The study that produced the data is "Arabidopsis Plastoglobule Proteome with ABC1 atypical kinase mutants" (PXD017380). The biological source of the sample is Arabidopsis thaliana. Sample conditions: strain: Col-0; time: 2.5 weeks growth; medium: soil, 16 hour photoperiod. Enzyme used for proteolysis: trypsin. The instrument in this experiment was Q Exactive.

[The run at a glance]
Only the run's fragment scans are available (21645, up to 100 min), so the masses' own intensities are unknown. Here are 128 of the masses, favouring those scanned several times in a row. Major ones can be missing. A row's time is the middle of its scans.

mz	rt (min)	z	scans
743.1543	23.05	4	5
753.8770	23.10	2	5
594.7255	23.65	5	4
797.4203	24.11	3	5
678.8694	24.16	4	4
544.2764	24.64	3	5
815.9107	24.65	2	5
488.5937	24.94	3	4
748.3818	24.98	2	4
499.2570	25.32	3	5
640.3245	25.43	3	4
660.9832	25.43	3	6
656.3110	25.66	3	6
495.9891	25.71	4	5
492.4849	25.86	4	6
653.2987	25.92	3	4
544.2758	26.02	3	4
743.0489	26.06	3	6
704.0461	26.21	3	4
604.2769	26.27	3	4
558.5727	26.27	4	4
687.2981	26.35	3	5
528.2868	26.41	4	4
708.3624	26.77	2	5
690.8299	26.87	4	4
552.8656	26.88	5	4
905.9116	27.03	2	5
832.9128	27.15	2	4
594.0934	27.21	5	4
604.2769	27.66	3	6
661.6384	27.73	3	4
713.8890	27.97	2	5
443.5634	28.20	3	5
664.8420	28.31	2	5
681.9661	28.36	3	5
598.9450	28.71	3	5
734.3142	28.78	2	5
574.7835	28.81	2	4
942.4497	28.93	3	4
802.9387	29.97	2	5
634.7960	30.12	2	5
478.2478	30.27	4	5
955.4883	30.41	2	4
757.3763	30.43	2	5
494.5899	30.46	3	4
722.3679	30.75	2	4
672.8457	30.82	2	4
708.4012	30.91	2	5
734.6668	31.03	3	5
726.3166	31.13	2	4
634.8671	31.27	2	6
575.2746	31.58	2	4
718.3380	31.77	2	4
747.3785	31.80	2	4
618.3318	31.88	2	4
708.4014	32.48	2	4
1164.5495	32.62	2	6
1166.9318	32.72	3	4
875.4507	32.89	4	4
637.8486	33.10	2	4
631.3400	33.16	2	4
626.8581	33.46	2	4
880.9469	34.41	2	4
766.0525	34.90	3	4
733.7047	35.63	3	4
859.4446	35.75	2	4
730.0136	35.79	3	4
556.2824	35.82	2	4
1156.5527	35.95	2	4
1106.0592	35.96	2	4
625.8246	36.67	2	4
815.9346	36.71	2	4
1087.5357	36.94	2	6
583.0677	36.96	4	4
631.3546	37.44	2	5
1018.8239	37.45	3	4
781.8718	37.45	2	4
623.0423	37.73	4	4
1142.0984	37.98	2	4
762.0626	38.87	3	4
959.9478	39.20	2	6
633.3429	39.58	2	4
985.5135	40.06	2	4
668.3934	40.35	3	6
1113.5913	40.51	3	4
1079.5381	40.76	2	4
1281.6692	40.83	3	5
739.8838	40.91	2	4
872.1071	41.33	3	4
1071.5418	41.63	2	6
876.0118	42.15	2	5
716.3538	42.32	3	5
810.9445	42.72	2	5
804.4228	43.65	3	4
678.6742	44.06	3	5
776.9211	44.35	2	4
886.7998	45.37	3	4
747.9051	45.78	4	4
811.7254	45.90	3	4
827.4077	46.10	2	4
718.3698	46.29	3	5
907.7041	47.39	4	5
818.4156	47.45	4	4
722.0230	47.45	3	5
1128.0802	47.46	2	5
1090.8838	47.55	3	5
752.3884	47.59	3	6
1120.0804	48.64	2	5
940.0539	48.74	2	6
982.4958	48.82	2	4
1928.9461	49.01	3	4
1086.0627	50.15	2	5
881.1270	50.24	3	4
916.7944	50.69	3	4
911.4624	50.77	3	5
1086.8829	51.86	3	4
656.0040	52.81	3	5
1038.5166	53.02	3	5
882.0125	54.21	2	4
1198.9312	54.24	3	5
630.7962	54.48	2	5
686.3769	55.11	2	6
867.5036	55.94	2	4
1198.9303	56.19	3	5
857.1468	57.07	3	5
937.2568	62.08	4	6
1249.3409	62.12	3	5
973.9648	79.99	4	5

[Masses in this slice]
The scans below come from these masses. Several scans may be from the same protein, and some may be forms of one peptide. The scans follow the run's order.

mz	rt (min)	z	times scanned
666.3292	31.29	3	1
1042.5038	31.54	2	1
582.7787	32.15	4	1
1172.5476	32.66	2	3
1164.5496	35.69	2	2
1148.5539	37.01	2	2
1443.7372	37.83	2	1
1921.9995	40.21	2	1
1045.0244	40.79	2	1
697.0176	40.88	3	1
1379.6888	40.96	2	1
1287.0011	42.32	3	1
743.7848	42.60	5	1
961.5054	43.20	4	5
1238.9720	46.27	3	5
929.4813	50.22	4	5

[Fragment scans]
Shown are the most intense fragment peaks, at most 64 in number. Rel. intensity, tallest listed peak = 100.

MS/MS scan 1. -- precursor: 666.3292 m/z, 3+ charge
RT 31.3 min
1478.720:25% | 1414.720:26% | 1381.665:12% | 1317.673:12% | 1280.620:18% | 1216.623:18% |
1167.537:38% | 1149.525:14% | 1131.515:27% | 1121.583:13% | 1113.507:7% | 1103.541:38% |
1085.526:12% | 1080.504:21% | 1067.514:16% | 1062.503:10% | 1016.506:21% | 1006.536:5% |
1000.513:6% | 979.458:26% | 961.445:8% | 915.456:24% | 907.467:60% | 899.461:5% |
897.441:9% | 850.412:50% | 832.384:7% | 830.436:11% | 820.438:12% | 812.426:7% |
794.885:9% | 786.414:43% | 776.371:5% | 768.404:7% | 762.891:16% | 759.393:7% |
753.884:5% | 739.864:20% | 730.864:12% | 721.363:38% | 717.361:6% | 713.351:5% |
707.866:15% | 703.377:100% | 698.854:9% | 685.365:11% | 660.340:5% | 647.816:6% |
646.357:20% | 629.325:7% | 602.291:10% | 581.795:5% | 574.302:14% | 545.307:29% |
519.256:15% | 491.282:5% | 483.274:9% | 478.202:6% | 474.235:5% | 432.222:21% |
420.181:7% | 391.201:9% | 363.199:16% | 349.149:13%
First choice: AVGYQPTLSTEM[Oxidation]GTLQER
Estimated confidence: 0.99
From: ATP synthase subunit beta, chloroplastic (atpB, P19366)
Annotation:
391.201: b4
432.222: y3
519.256: b5
545.307: y4
629.325: y5-NH3
646.357: y5
685.365: y6-H2O
703.377: y6
707.866: y13-CH4SO(2+)
717.361: b7
730.864: y13-H2O(2+)
739.864: y13(2+)
786.414: y7-CH4SO
794.885: y14-H2O(2+)
812.426: b8-H2O
850.412: y7
899.461: b9-H2O
915.456: y8-CH4SO
961.445: y8-H2O
979.458: y8
1000.513: b10-H2O
1016.506: y9-CH4SO
1062.503: y9-H2O
1080.504: y9
1103.541: y10-CH4SO
1149.525: y10-H2O
1167.537: y10
1216.623: y11-CH4SO
1280.620: y11
1317.673: y12-CH4SO
1381.665: y12
1414.720: y13-CH4SO
1478.720: y13

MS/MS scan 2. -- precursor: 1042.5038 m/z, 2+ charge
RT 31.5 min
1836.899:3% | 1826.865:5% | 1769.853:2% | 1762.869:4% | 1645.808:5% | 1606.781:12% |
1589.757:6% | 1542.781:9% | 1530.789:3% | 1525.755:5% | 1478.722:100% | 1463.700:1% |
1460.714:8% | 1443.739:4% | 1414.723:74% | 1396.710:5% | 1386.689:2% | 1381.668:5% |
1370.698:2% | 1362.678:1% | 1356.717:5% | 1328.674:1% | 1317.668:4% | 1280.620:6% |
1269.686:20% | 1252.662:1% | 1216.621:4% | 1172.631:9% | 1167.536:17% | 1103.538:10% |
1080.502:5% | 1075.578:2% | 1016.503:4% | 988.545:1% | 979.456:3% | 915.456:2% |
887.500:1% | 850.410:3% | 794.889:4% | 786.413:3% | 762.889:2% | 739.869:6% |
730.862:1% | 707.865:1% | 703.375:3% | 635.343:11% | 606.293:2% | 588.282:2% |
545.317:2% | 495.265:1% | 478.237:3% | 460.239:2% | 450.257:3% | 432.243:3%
Relative to scan 1, the neutral mass is about 87.03 Da heavier. Shared peaks include scan 1's y7, y8, y9, y10, y11, y12, y13 and y13(2+). Moved by the same mass: scan 1's b4 to 478.237 (b5 here), b5 to 606.293 (b6 here).
First choice: SAVGYQPTLSTEM[Oxidation]GTLQER
Estimated confidence: 0.99
From: ATP synthase subunit beta, chloroplastic (atpB, P19366)
Annotation:
478.237: b5
588.282: b6-H2O
606.293: b6
703.375: y6
707.865: y13-CH4SO(2+)
730.862: y13-H2O(2+)
739.869: y13(2+)
786.413: y7-CH4SO
794.889: y14-H2O(2+)
850.410: y7
915.456: y8-CH4SO
979.456: y8
1016.503: y9-CH4SO
1080.502: y9
1103.538: y10-CH4SO
1167.536: y10
1216.621: y11-CH4SO
1280.620: y11
1317.668: y12-CH4SO
1381.668: y12
1414.723: y13-CH4SO
1460.714: y13-H2O
1478.722: y13
1542.781: y14-CH4SO
1589.757: y14-NH3
1606.781: y14
1762.869: y16-CH4SO
1769.853: y15
1826.865: y16

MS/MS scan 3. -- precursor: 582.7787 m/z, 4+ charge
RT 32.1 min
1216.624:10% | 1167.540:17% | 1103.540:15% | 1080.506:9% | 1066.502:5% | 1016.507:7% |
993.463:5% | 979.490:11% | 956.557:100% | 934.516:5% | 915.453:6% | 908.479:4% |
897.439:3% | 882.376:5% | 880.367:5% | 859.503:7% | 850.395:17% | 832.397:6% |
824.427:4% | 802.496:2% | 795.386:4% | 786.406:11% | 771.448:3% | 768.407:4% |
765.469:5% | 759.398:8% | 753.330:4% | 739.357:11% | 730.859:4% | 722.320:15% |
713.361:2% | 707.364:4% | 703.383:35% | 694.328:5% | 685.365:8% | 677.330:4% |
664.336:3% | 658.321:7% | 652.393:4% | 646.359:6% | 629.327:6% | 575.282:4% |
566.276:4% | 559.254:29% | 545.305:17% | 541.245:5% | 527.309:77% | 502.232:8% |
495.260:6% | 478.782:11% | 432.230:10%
Against scan 2, the neutral mass is about 244.09 Da heavier. Shared peaks include that scan's y6, y7, y9 and y10. Moved by the same mass: that scan's b5 to 722.320 (b7 here).
First choice: M[Oxidation]PSAVGYQPTLSTEM[Oxidation]GTLQER
Estimated confidence: 0.90
From: ATP synthase subunit beta, chloroplastic (atpB, P19366)
Annotation:
495.260: b6-CH4SO
502.232: b5
541.245: b6-H2O
545.305: y4
559.254: b6
575.282: int. PSAVGY
629.327: y5-NH3
646.359: y5
658.321: b7-CH4SO
685.365: y6-H2O
694.328: a7
703.383: y6
722.320: b7
730.859: y13-H2O(2+)
795.386: y14-NH3(2+)
832.397: y7-H2O
850.395: y7
915.453: y8-CH4SO
1016.507: y9-CH4SO
1080.506: y9
1103.540: y10-CH4SO
1167.540: y10
1216.624: y11-CH4SO

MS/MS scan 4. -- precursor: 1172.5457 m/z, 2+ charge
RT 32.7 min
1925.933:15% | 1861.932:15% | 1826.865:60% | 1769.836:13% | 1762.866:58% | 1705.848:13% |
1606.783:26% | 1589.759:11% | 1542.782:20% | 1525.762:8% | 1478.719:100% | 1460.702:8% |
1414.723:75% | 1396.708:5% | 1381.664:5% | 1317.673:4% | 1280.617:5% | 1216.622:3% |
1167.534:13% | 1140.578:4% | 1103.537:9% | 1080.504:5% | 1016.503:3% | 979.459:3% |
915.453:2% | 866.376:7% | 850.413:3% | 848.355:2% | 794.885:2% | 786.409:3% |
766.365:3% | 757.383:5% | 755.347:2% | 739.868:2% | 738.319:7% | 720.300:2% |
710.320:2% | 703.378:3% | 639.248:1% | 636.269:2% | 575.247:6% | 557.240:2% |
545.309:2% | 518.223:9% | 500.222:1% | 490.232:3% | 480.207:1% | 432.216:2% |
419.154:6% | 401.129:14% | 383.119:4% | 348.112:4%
Relative to scan 3, the neutral mass is about 15.99 Da heavier. Shared peaks include scan 3's y4, y6, y7, y9 and y10. Moved by the same mass: that scan's b5 to 518.223, b6 to 575.247, b7 to 738.319.
First choice: M[Dioxidation]PSAVGYQPTLSTEM[Oxidation]GTLQER
Estimated confidence: 0.90
From: ATP synthase subunit beta, chloroplastic (atpB, P19366)
Annotation:
419.154: b4
432.216: y3
490.232: a5
500.222: b5-H2O
518.223: b5
545.309: y4
557.240: b6-H2O
575.247: b6
703.378: y6
710.320: a7
720.300: b7-H2O
738.319: b7
739.868: y13(2+)
786.409: y7-CH4SO
794.885: y14-H2O(2+)
848.355: b8-H2O
850.413: y7
866.376: b8
915.453: y8-CH4SO
979.459: y8
1016.503: y9-CH4SO
1080.504: y9
1103.537: y10-CH4SO
1167.534: y10
1216.622: y11-CH4SO
1280.617: y11
1317.673: y12-CH4SO
1381.664: y12
1414.723: y13-CH4SO
1460.702: y13-H2O
1478.719: y13
1542.782: y14-CH4SO
1589.759: y14-NH3
1606.783: y14
1705.848: y15-CH4SO
1762.866: y16-CH4SO
1769.836: y15
1826.865: y16
1861.932: y17-CH4SO
1925.933: y17

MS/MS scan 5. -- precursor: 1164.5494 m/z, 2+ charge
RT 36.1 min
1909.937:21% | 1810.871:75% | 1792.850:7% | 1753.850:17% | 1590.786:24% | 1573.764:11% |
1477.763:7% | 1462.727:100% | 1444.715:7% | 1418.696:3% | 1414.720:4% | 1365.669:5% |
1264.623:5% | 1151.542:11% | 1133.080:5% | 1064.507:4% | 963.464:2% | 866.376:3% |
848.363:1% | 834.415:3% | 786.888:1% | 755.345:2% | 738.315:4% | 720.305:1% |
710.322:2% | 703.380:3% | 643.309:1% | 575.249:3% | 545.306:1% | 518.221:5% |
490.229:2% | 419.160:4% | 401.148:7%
Relative to scan 4, the neutral mass is about 15.99 Da lighter. The peaks in common include scan 4's b4, b6, b7, b8, y4 and y6. Shifted by that mass: scan 4's y7 to 834.415, y8 to 963.464, y9 to 1064.507, y10 to 1151.542, y11 to 1264.623.
First choice: M[Dioxidation]PSAVGYQPTLSTEMGTLQER
Estimated confidence: 0.85
Alternatives: anything else, probability 0.15
From: ATP synthase subunit beta, chloroplastic (atpB, P19366)
Annotation:
401.148: b4-H2O
419.160: b4
490.229: int. YQPT
545.306: y4
575.249: b6
703.380: y6
710.322: a7
720.305: b7-H2O
738.315: b7
786.888: y14-H2O(2+)
834.415: y7
848.363: b8-H2O
866.376: b8
963.464: y8
1064.507: y9
1151.542: y10
1264.623: y11
1365.669: y12
1444.715: y13-H2O
1462.727: y13
1573.764: y14-NH3
1590.786: y14
1753.850: y15
1792.850: y16-H2O
1810.871: y16
1909.937: y17

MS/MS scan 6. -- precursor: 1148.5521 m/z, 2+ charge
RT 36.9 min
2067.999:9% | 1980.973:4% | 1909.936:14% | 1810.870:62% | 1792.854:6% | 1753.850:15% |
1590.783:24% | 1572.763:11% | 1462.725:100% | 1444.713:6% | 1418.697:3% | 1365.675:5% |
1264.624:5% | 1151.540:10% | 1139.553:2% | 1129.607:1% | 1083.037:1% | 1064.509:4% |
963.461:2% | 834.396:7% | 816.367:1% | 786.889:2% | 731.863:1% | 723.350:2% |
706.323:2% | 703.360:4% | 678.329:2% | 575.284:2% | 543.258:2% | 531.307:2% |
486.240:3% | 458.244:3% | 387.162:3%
Relative to scan 5, this peptide measures about 31.99 Da lighter. Shared peaks include that scan's y10, y11, y12, y13, y14, y15, y16 and y17. Moved by the same mass: scan 5's b6 to 543.258, b7 to 706.323.
First choice: MPSAVGYQPTLSTEMGTLQER
Estimated confidence: 0.99
From: ATP synthase subunit beta, chloroplastic (atpB, P19366)
Annotation:
458.244: a5
486.240: b5
543.258: b6
575.284: int. PSAVGY
678.329: a7
706.323: b7
723.350: y13-NH3(2+)
731.863: y13(2+)
786.889: y14-H2O(2+)
816.367: b8-H2O
963.461: y8
1064.509: y9
1083.037: y20(2+)
1139.553: p-H2O(2+)
1151.540: y10
1264.624: y11
1365.675: y12
1444.713: y13-H2O
1462.725: y13
1572.763: y14-H2O
1590.783: y14
1753.850: y15
1792.854: y16-H2O
1810.870: y16
1909.936: y17
1980.973: y18
2067.999: y19

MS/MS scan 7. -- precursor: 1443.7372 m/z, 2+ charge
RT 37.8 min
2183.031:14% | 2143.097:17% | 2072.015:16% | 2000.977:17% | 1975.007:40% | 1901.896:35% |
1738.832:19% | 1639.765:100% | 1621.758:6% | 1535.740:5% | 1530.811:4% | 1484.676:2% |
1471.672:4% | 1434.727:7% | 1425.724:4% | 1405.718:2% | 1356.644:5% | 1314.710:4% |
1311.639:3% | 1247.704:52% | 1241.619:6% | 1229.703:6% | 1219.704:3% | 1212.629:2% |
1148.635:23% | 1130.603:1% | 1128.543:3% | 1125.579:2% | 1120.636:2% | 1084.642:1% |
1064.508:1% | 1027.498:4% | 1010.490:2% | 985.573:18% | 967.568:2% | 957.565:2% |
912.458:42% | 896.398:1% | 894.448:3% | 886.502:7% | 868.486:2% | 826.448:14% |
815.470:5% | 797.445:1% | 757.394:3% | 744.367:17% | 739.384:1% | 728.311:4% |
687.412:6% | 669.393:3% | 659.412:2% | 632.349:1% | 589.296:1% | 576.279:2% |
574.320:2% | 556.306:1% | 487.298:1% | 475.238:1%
First choice: KGSITSIQAVYVPADDLTDPAPATTFAH
Estimated confidence: 0.99
From: ATP synthase subunit beta, chloroplastic (atpB, P19366)
Annotation:
556.306: b6-H2O
574.320: b6
576.279: y5
589.296: int. PATTFA
659.412: a7
669.393: b7-H2O
687.412: b7
744.367: y7
757.394: b15-NH3(2+)
797.445: b8-H2O
815.470: b8
868.486: b9-H2O
886.502: b9
894.448: y9-H2O
912.458: y9
967.568: b10-H2O
985.573: b10
1027.498: y10
1120.636: a11
1128.543: y11
1148.635: b11
1219.704: a12
1229.703: b12-H2O
1241.619: y12
1247.704: b12
1356.644: y13
1434.727: p-H2O(2+)
1471.672: y14
1530.811: b15
1621.758: y16-H2O
1639.765: y16
1738.832: y17
1901.896: y18
1975.007: b19
2000.977: y19
2143.097: b21
2183.031: y21-NH3

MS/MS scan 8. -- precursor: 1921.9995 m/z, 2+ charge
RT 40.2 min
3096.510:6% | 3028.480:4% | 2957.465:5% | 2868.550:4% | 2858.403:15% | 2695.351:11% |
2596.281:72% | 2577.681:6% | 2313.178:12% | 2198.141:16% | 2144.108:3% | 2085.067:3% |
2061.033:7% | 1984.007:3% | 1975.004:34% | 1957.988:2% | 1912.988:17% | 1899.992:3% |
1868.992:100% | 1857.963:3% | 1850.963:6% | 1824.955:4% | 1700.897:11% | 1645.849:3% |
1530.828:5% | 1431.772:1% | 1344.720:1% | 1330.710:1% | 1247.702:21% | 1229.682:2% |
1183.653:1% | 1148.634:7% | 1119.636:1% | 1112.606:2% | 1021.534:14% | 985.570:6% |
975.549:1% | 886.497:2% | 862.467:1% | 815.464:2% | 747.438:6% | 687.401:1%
Relative to scan 7, this peptide measures about 956.52 Da heavier. The peaks in common include scan 7's b7, b8, b9, b10, b11, b12, b15 and b19. Moved by the same mass: that scan's y7 to 1700.897 (y16 here), y9 to 1868.992 (y18 here), y10 to 1984.007 (y19 here), y11 to 2085.067 (y20 here), y12 to 2198.141 (y21 here).
First choice: KGSITSIQAVYVPADDLTDPAPATTFAHLDATTVLSR
Estimated confidence: 0.99
From: ATP synthase subunit beta, chloroplastic (atpB, P19366)
Annotation:
687.401: b7
747.438: y7
815.464: b8
862.467: y8
886.497: b9
975.549: y9
985.570: b10
1112.606: y10
1148.634: b11
1183.653: y11
1229.682: b12-H2O
1247.702: b12
1330.710: y12
1431.772: y13
1530.828: b15
1645.849: b16
1700.897: y16
1850.963: y18-H2O
1857.963: y36(2+)
1868.992: y18
1912.988: p-H2O(2+)
1957.988: b19-NH3
1975.004: b19
1984.007: y19
2085.067: y20
2198.141: y21
2313.178: y22
2596.281: y25
2695.351: y26
2858.403: y27
2957.465: y28
3028.480: y29
3096.510: b30

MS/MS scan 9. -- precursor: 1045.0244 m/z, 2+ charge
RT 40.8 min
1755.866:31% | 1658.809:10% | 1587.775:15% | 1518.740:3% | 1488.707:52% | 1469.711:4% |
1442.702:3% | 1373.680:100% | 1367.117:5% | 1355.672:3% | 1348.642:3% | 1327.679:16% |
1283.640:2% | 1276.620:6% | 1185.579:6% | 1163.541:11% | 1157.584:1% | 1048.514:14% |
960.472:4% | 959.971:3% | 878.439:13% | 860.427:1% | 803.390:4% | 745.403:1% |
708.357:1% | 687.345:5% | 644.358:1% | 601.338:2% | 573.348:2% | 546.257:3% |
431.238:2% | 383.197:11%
First choice: GIYPAVDPLDSTS[Formyl]TMLQPR
Estimated confidence: 0.75
Alternatives: GIYPAVDPLDS[Formyl]TSTMLQPR, probability 0.05; anything else, probability 0.20
Same sequence; the site is what is uncertain.
From: ATP synthase subunit beta, chloroplastic (atpB, P19366)
Annotation for the leading candidate:
383.197: int. PAVD
601.338: b6
644.358: y5
687.345: y12(2+)
745.403: y6
860.427: y7
878.439: y16(2+)
959.971: y17(2+)
960.472: y17(2+) iso1
1048.514: y9
1163.541: y10
1276.620: y11
1355.672: y12-H2O
1373.680: y12
1488.707: y13
1587.775: y14
1658.809: y15
1755.866: y16

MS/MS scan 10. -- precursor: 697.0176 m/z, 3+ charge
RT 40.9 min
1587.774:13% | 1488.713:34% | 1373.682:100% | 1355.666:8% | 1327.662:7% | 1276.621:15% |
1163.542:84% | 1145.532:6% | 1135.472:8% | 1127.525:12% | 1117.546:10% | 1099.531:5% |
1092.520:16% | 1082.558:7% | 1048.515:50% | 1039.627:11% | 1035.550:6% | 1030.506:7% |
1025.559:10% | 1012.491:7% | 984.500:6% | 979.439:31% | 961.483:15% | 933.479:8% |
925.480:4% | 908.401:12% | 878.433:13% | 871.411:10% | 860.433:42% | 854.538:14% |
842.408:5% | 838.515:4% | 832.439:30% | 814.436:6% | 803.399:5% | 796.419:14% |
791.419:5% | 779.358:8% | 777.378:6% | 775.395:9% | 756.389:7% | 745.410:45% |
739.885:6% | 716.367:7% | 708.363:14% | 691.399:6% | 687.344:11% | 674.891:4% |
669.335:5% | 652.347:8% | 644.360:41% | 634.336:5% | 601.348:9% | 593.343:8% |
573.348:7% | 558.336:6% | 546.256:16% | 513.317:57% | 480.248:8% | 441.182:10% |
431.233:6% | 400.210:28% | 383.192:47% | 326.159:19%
First choice: GIYPAVDPLDSTS[Formyl]TMLQPR
Estimated confidence: 0.45
Alternatives: GIYPAVDPLDST[Formyl]STMLQPR, probability 0.35; GIYPAVDPLDS[Formyl]TSTMLQPR, probability 0.10
Same sequence; the site is what is uncertain.
From: ATP synthase subunit beta, chloroplastic (atpB, P19366)
Annotation for the leading candidate:
383.192: int. PAVD
431.233: b4
480.248: int. PAVDP
513.317: y4
644.360: y5
687.344: y12(2+)
716.367: b7
745.410: y6
860.433: y7
878.433: y16(2+)
961.483: y8
1030.506: y9-H2O
1048.515: y9
1145.532: y10-H2O
1163.542: y10
1276.621: y11
1355.666: y12-H2O
1373.682: y12
1488.713: y13
1587.774: y14

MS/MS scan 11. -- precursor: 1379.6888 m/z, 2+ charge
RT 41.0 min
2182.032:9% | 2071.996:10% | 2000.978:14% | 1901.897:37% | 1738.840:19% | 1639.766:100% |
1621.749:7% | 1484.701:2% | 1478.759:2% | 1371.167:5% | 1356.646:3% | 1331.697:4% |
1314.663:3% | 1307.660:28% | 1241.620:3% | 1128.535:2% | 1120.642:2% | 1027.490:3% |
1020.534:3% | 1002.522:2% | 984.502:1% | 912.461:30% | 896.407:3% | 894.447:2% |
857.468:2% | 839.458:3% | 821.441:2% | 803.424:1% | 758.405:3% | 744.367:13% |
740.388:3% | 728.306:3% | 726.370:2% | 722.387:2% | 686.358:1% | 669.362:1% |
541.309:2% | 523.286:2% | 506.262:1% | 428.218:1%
Relative to scan 7, this peptide measures about 128.10 Da lighter. Recurring here: scan 7's y10, y11, y12, y13, y16, y17, y18 and y19. Moved by the same mass: that scan's b9 to 758.405 (b8 here), b10 to 857.468 (b9 here), b11 to 1020.534 (b10 here).
First choice: GSITSIQAVYVPADDLTDPAPATTFAH
Estimated confidence: 0.90
From: ATP synthase subunit beta, chloroplastic (atpB, P19366)
Annotation:
428.218: b5-H2O
669.362: b7-H2O
740.388: b8-H2O
744.367: y7
758.405: b8
839.458: b9-H2O
857.468: b9
894.447: y9-H2O
912.461: y9
1002.522: b10-H2O
1020.534: b10
1027.490: y10
1128.535: y11
1241.620: y12
1307.660: y25(2+)
1356.646: y13
1371.167: p-NH3(2+)
1621.749: y16-H2O
1639.766: y16
1738.840: y17
1901.897: y18
2000.978: y19
2071.996: y20
2182.032: y21-H2O

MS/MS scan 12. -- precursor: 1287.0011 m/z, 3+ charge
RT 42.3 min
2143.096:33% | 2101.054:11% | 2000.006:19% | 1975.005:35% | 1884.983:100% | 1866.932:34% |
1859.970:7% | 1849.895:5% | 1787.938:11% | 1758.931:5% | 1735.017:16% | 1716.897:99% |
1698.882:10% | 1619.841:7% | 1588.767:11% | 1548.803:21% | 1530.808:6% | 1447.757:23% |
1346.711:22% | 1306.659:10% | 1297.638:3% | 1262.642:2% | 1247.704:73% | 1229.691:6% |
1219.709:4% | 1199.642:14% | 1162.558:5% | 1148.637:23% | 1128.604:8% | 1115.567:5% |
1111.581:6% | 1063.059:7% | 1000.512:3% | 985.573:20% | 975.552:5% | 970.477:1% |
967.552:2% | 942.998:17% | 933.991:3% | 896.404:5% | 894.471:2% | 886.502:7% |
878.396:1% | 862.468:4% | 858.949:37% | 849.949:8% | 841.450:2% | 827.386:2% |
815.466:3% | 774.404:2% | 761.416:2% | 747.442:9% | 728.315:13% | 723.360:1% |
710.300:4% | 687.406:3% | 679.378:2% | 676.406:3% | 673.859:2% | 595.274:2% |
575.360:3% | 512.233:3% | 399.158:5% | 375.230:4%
Against scan 8, this peptide measures about 16.00 Da heavier. The peaks in common include scan 8's b10, b11, b12, b15, b19, y7, y8 and y9. Shifted by that mass: scan 8's y10 to 1128.604, y11 to 1199.642, y12 to 1346.711, y13 to 1447.757, y16 to 1716.897.
First choice: KGSITSIQAVYVPADDLTDPAPATTFAH[Oxidation]LDATTVLSR
Estimated confidence: 0.90
From: ATP synthase subunit beta, chloroplastic (atpB, P19366)
Annotation:
512.233: int. PADDL
673.859: y12(2+)
676.406: y6
687.406: b7
747.442: y7
815.466: b8
849.949: y16-H2O(2+)
858.949: y16(2+)
862.468: y8
886.502: b9
894.471: y17(2+)
933.991: y18-H2O(2+)
942.998: y18(2+)
967.552: b10-H2O
975.552: y9
985.573: b10
1000.512: y19(2+)
1063.059: b21-H2O(2+)
1111.581: y10-NH3
1128.604: y10
1148.637: b11
1199.642: y11
1219.709: a12
1229.691: b12-H2O
1247.704: b12
1297.638: y25-H2O(2+)
1306.659: y25(2+)
1346.711: y12
1447.757: y13
1530.808: b15
1548.803: y14
1619.841: y15
1698.882: y16-H2O
1716.897: y16
1758.931: b17
1787.938: y17
1859.970: b18
1884.983: y18
1975.005: b19
2000.006: y19
2101.054: y20
2143.096: b21

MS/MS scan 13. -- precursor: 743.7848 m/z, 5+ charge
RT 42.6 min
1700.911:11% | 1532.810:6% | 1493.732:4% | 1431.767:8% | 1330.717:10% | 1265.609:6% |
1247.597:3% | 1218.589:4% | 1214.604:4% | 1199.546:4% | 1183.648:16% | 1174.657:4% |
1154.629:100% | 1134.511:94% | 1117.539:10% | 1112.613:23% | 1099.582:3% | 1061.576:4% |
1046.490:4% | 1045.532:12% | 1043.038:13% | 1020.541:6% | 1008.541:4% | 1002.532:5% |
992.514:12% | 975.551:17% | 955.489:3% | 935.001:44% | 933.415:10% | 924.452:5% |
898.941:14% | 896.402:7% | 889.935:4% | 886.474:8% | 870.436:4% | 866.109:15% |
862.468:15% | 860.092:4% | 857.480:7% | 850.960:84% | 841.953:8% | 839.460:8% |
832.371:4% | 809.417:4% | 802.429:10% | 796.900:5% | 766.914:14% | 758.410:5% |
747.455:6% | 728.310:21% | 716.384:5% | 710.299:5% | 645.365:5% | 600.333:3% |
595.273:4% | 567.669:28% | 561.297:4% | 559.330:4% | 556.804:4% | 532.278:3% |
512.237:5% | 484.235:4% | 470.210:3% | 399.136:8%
Against scan 8, the neutral mass is about 128.10 Da lighter. The peaks in common include scan 8's y8, y9, y10, y11, y12, y13 and y16. Moved by the same mass: scan 8's b9 to 758.410 (b8 here), b10 to 857.480 (b9 here), b11 to 1020.541 (b10 here).
First choice: GSITSIQAVYVPADDLTDPAPATTFAHLDATTVLSR
Estimated confidence: 0.95
From: ATP synthase subunit beta, chloroplastic (atpB, P19366)
Annotation:
512.237: int. PADDL
556.804: y10(2+)
716.384: y13(2+)
758.410: b8
766.914: y14(2+)
802.429: y15(2+)
839.460: b9-H2O
841.953: y16-H2O(2+)
850.960: y16(2+)
857.480: b9
862.468: y8
866.109: y25(3+)
886.474: y17(2+)
935.001: y18(2+)
975.551: y9
992.514: y19(2+)
1002.532: b10-H2O
1020.541: b10
1043.038: y20(2+)
1099.582: y21(2+)
1112.613: y10
1183.648: y11
1214.604: y23(2+)
1330.717: y12
1431.767: y13
1532.810: y14
1700.911: y16

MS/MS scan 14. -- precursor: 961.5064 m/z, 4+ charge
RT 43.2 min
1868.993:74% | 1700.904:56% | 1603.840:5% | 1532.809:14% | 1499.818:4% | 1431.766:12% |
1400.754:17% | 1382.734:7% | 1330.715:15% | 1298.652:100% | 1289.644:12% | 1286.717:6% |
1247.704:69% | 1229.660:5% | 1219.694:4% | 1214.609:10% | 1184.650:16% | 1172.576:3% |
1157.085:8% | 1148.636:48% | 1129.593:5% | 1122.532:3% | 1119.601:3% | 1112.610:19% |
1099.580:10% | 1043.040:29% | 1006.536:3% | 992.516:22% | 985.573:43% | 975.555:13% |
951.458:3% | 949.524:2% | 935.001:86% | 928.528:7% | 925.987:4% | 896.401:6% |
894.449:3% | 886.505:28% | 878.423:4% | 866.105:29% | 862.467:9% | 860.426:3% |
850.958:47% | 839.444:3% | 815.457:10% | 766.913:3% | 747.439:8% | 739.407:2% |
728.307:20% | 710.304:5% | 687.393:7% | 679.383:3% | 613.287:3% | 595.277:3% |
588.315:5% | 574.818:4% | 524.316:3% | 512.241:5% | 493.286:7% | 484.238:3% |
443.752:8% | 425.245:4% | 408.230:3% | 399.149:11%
Same neutral mass as scan 8, in a different charge state, but 3 min later. The peaks in common include scan 8's y7, y8, y9, y10, y12, y13, y16 and y18.
First choice: KGSITSIQAVYVPADDLTDPAPATTFAHLDATTVLSR
Estimated confidence: 0.99
From: ATP synthase subunit beta, chloroplastic (atpB, P19366)
Annotation:
399.149: int. PADD
443.752: b9(2+)
493.286: b10(2+)
574.818: b11(2+)
613.287: int. PADDLT
747.439: y7
766.913: y14(2+)
815.457: b8
850.958: y16(2+)
862.467: y8
866.105: y25(3+)
886.505: b9
925.987: y18-H2O(2+)
935.001: y18(2+)
975.555: y9
985.573: b10
992.516: y19(2+)
1043.040: y20(2+)
1099.580: y21(2+)
1112.610: y10
1148.636: b11
1157.085: y22(2+)
1214.609: y23(2+)
1247.704: b12
1289.644: y25-H2O(2+)
1298.652: y25(2+)
1330.715: y12
1431.766: y13
1532.809: y14
1603.840: y15
1700.904: y16
1868.993: y18

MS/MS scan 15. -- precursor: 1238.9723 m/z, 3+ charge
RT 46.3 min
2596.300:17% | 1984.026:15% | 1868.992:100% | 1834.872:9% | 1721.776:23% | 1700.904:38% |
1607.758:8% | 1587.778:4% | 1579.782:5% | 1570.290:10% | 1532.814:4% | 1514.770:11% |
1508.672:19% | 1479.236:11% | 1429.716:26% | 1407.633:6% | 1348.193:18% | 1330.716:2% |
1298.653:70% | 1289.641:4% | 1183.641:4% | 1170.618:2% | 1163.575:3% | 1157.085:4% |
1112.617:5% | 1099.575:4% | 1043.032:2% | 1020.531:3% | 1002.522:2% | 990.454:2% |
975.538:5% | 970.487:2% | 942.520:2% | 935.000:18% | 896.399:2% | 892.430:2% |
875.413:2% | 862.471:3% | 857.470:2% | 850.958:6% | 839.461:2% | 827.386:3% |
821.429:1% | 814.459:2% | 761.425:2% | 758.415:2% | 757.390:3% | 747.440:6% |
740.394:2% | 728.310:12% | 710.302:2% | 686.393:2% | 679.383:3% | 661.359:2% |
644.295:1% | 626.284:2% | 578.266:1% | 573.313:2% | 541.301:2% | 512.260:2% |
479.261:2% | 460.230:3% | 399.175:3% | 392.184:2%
Same neutral mass as scan 13, in a different charge state, but 4 min later. The peaks in common include that scan's y11, y12, y14, y16, y16(2+), y18(2+), y20(2+) and y21(2+).
First choice: GSITSIQAVYVPADDLTDPAPATTFAHLDATTVLSR
Estimated confidence: 0.99
From: ATP synthase subunit beta, chloroplastic (atpB, P19366)
Annotation:
541.301: b6-H2O
740.394: b8-H2O
747.440: y7
758.415: b8
839.461: b9-H2O
850.958: y16(2+)
857.470: b9
862.471: y8
935.000: y18(2+)
975.538: y9
1002.522: b10-H2O
1020.531: b10
1043.032: y20(2+)
1099.575: y21(2+)
1112.617: y10
1157.085: y22(2+)
1183.641: y11
1289.641: y25-H2O(2+)
1298.653: y25(2+)
1330.716: y12
1348.193: y26(2+)
1429.716: y27(2+)
1479.236: y28(2+)
1514.770: y29(2+)
1532.814: y14
1570.290: y30-NH3(2+)
1700.904: y16
1868.992: y18
1984.026: y19
2596.300: y25

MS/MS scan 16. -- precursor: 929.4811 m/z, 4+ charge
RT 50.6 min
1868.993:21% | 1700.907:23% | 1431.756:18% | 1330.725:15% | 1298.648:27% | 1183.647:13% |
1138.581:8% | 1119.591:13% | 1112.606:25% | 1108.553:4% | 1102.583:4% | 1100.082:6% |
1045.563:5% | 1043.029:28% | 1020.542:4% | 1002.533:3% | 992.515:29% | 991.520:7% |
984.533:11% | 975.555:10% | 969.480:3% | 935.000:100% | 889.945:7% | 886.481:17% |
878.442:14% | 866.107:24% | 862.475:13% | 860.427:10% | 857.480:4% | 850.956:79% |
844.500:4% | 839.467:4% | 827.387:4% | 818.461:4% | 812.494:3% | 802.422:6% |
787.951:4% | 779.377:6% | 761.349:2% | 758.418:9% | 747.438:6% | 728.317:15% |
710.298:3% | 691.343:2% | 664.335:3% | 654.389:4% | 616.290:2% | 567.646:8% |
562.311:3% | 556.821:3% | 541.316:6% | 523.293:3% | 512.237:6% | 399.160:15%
Same neutral mass as scan 15, at another charge, but 4 min later. Recurring here: that scan's y11, y12, y16, y16(2+), y18, y18(2+), y20(2+) and y25(2+).
First choice: GSITSIQAVYVPADDLTDPAPATTFAHLDATTVLSR
Estimated confidence: 0.80
Alternatives: GSITSVQAIYVPADDLTDPAPATTFAHLDATTVLSR, probability 0.10
More than one peptide fits the precursor and some of the fragments.
From: ATP synthase subunit beta, chloroplastic (atpB, P19366), if the peptide is right
Annotation for the leading candidate:
512.237: int. PADDL
567.646: y16(3+)
747.438: y7
758.418: b8
802.422: y15(2+)
839.467: b9-H2O
850.956: y16(2+)
857.480: b9
862.475: y8
866.107: y25(3+)
886.481: y17(2+)
935.000: y18(2+)
975.555: y9
992.515: y19(2+)
1002.533: b10-H2O
1020.542: b10
1043.029: y20(2+)
1102.583: b11-NH3
1112.606: y10
1119.591: b11
1183.647: y11
1298.648: y25(2+)
1330.725: y12
1431.756: y13
1700.907: y16
1868.993: y18

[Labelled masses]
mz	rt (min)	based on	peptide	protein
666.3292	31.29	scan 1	AVGYQPTLSTEM[Oxidation]GTLQER	atpB
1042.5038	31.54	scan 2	SAVGYQPTLSTEM[Oxidation]GTLQER	atpB
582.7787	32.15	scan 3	M[Oxidation]PSAVGYQPTLSTEM[Oxidation]GTLQER	atpB
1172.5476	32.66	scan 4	M[Dioxidation]PSAVGYQPTLSTEM[Oxidation]GTLQER	atpB
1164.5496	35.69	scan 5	M[Dioxidation]PSAVGYQPTLSTEMGTLQER	atpB
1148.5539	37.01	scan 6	MPSAVGYQPTLSTEMGTLQER	atpB
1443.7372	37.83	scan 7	KGSITSIQAVYVPADDLTDPAPATTFAH	atpB
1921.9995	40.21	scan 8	KGSITSIQAVYVPADDLTDPAPATTFAHLDATTVLSR	atpB
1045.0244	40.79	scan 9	GIYPAVDPLDSTS[Formyl]TMLQPR (site uncertain)	atpB
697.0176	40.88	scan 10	GIYPAVDPLDSTS[Formyl]TMLQPR (site uncertain)	atpB
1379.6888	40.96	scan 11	GSITSIQAVYVPADDLTDPAPATTFAH	atpB
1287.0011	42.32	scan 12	KGSITSIQAVYVPADDLTDPAPATTFAH[Oxidation]LDATTVLSR	atpB
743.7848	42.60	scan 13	GSITSIQAVYVPADDLTDPAPATTFAHLDATTVLSR	atpB
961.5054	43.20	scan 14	KGSITSIQAVYVPADDLTDPAPATTFAHLDATTVLSR	atpB
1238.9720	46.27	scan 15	GSITSIQAVYVPADDLTDPAPATTFAHLDATTVLSR	atpB
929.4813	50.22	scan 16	GSITSIQAVYVPADDLTDPAPATTFAHLDATTVLSR (uncertain)	atpB, if the peptide is right

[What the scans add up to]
- Scans 1, 2, 3, 4, 5, 6, 7, 8, 9, 10, 11, 12, 13, 14 and 15: 8 peptides of ATP synthase subunit beta, chloroplastic (atpB, P19366). These scans cover residues 292-312, 318-354 and 360-378 of its 498 residues. Scan 16 may belong here too.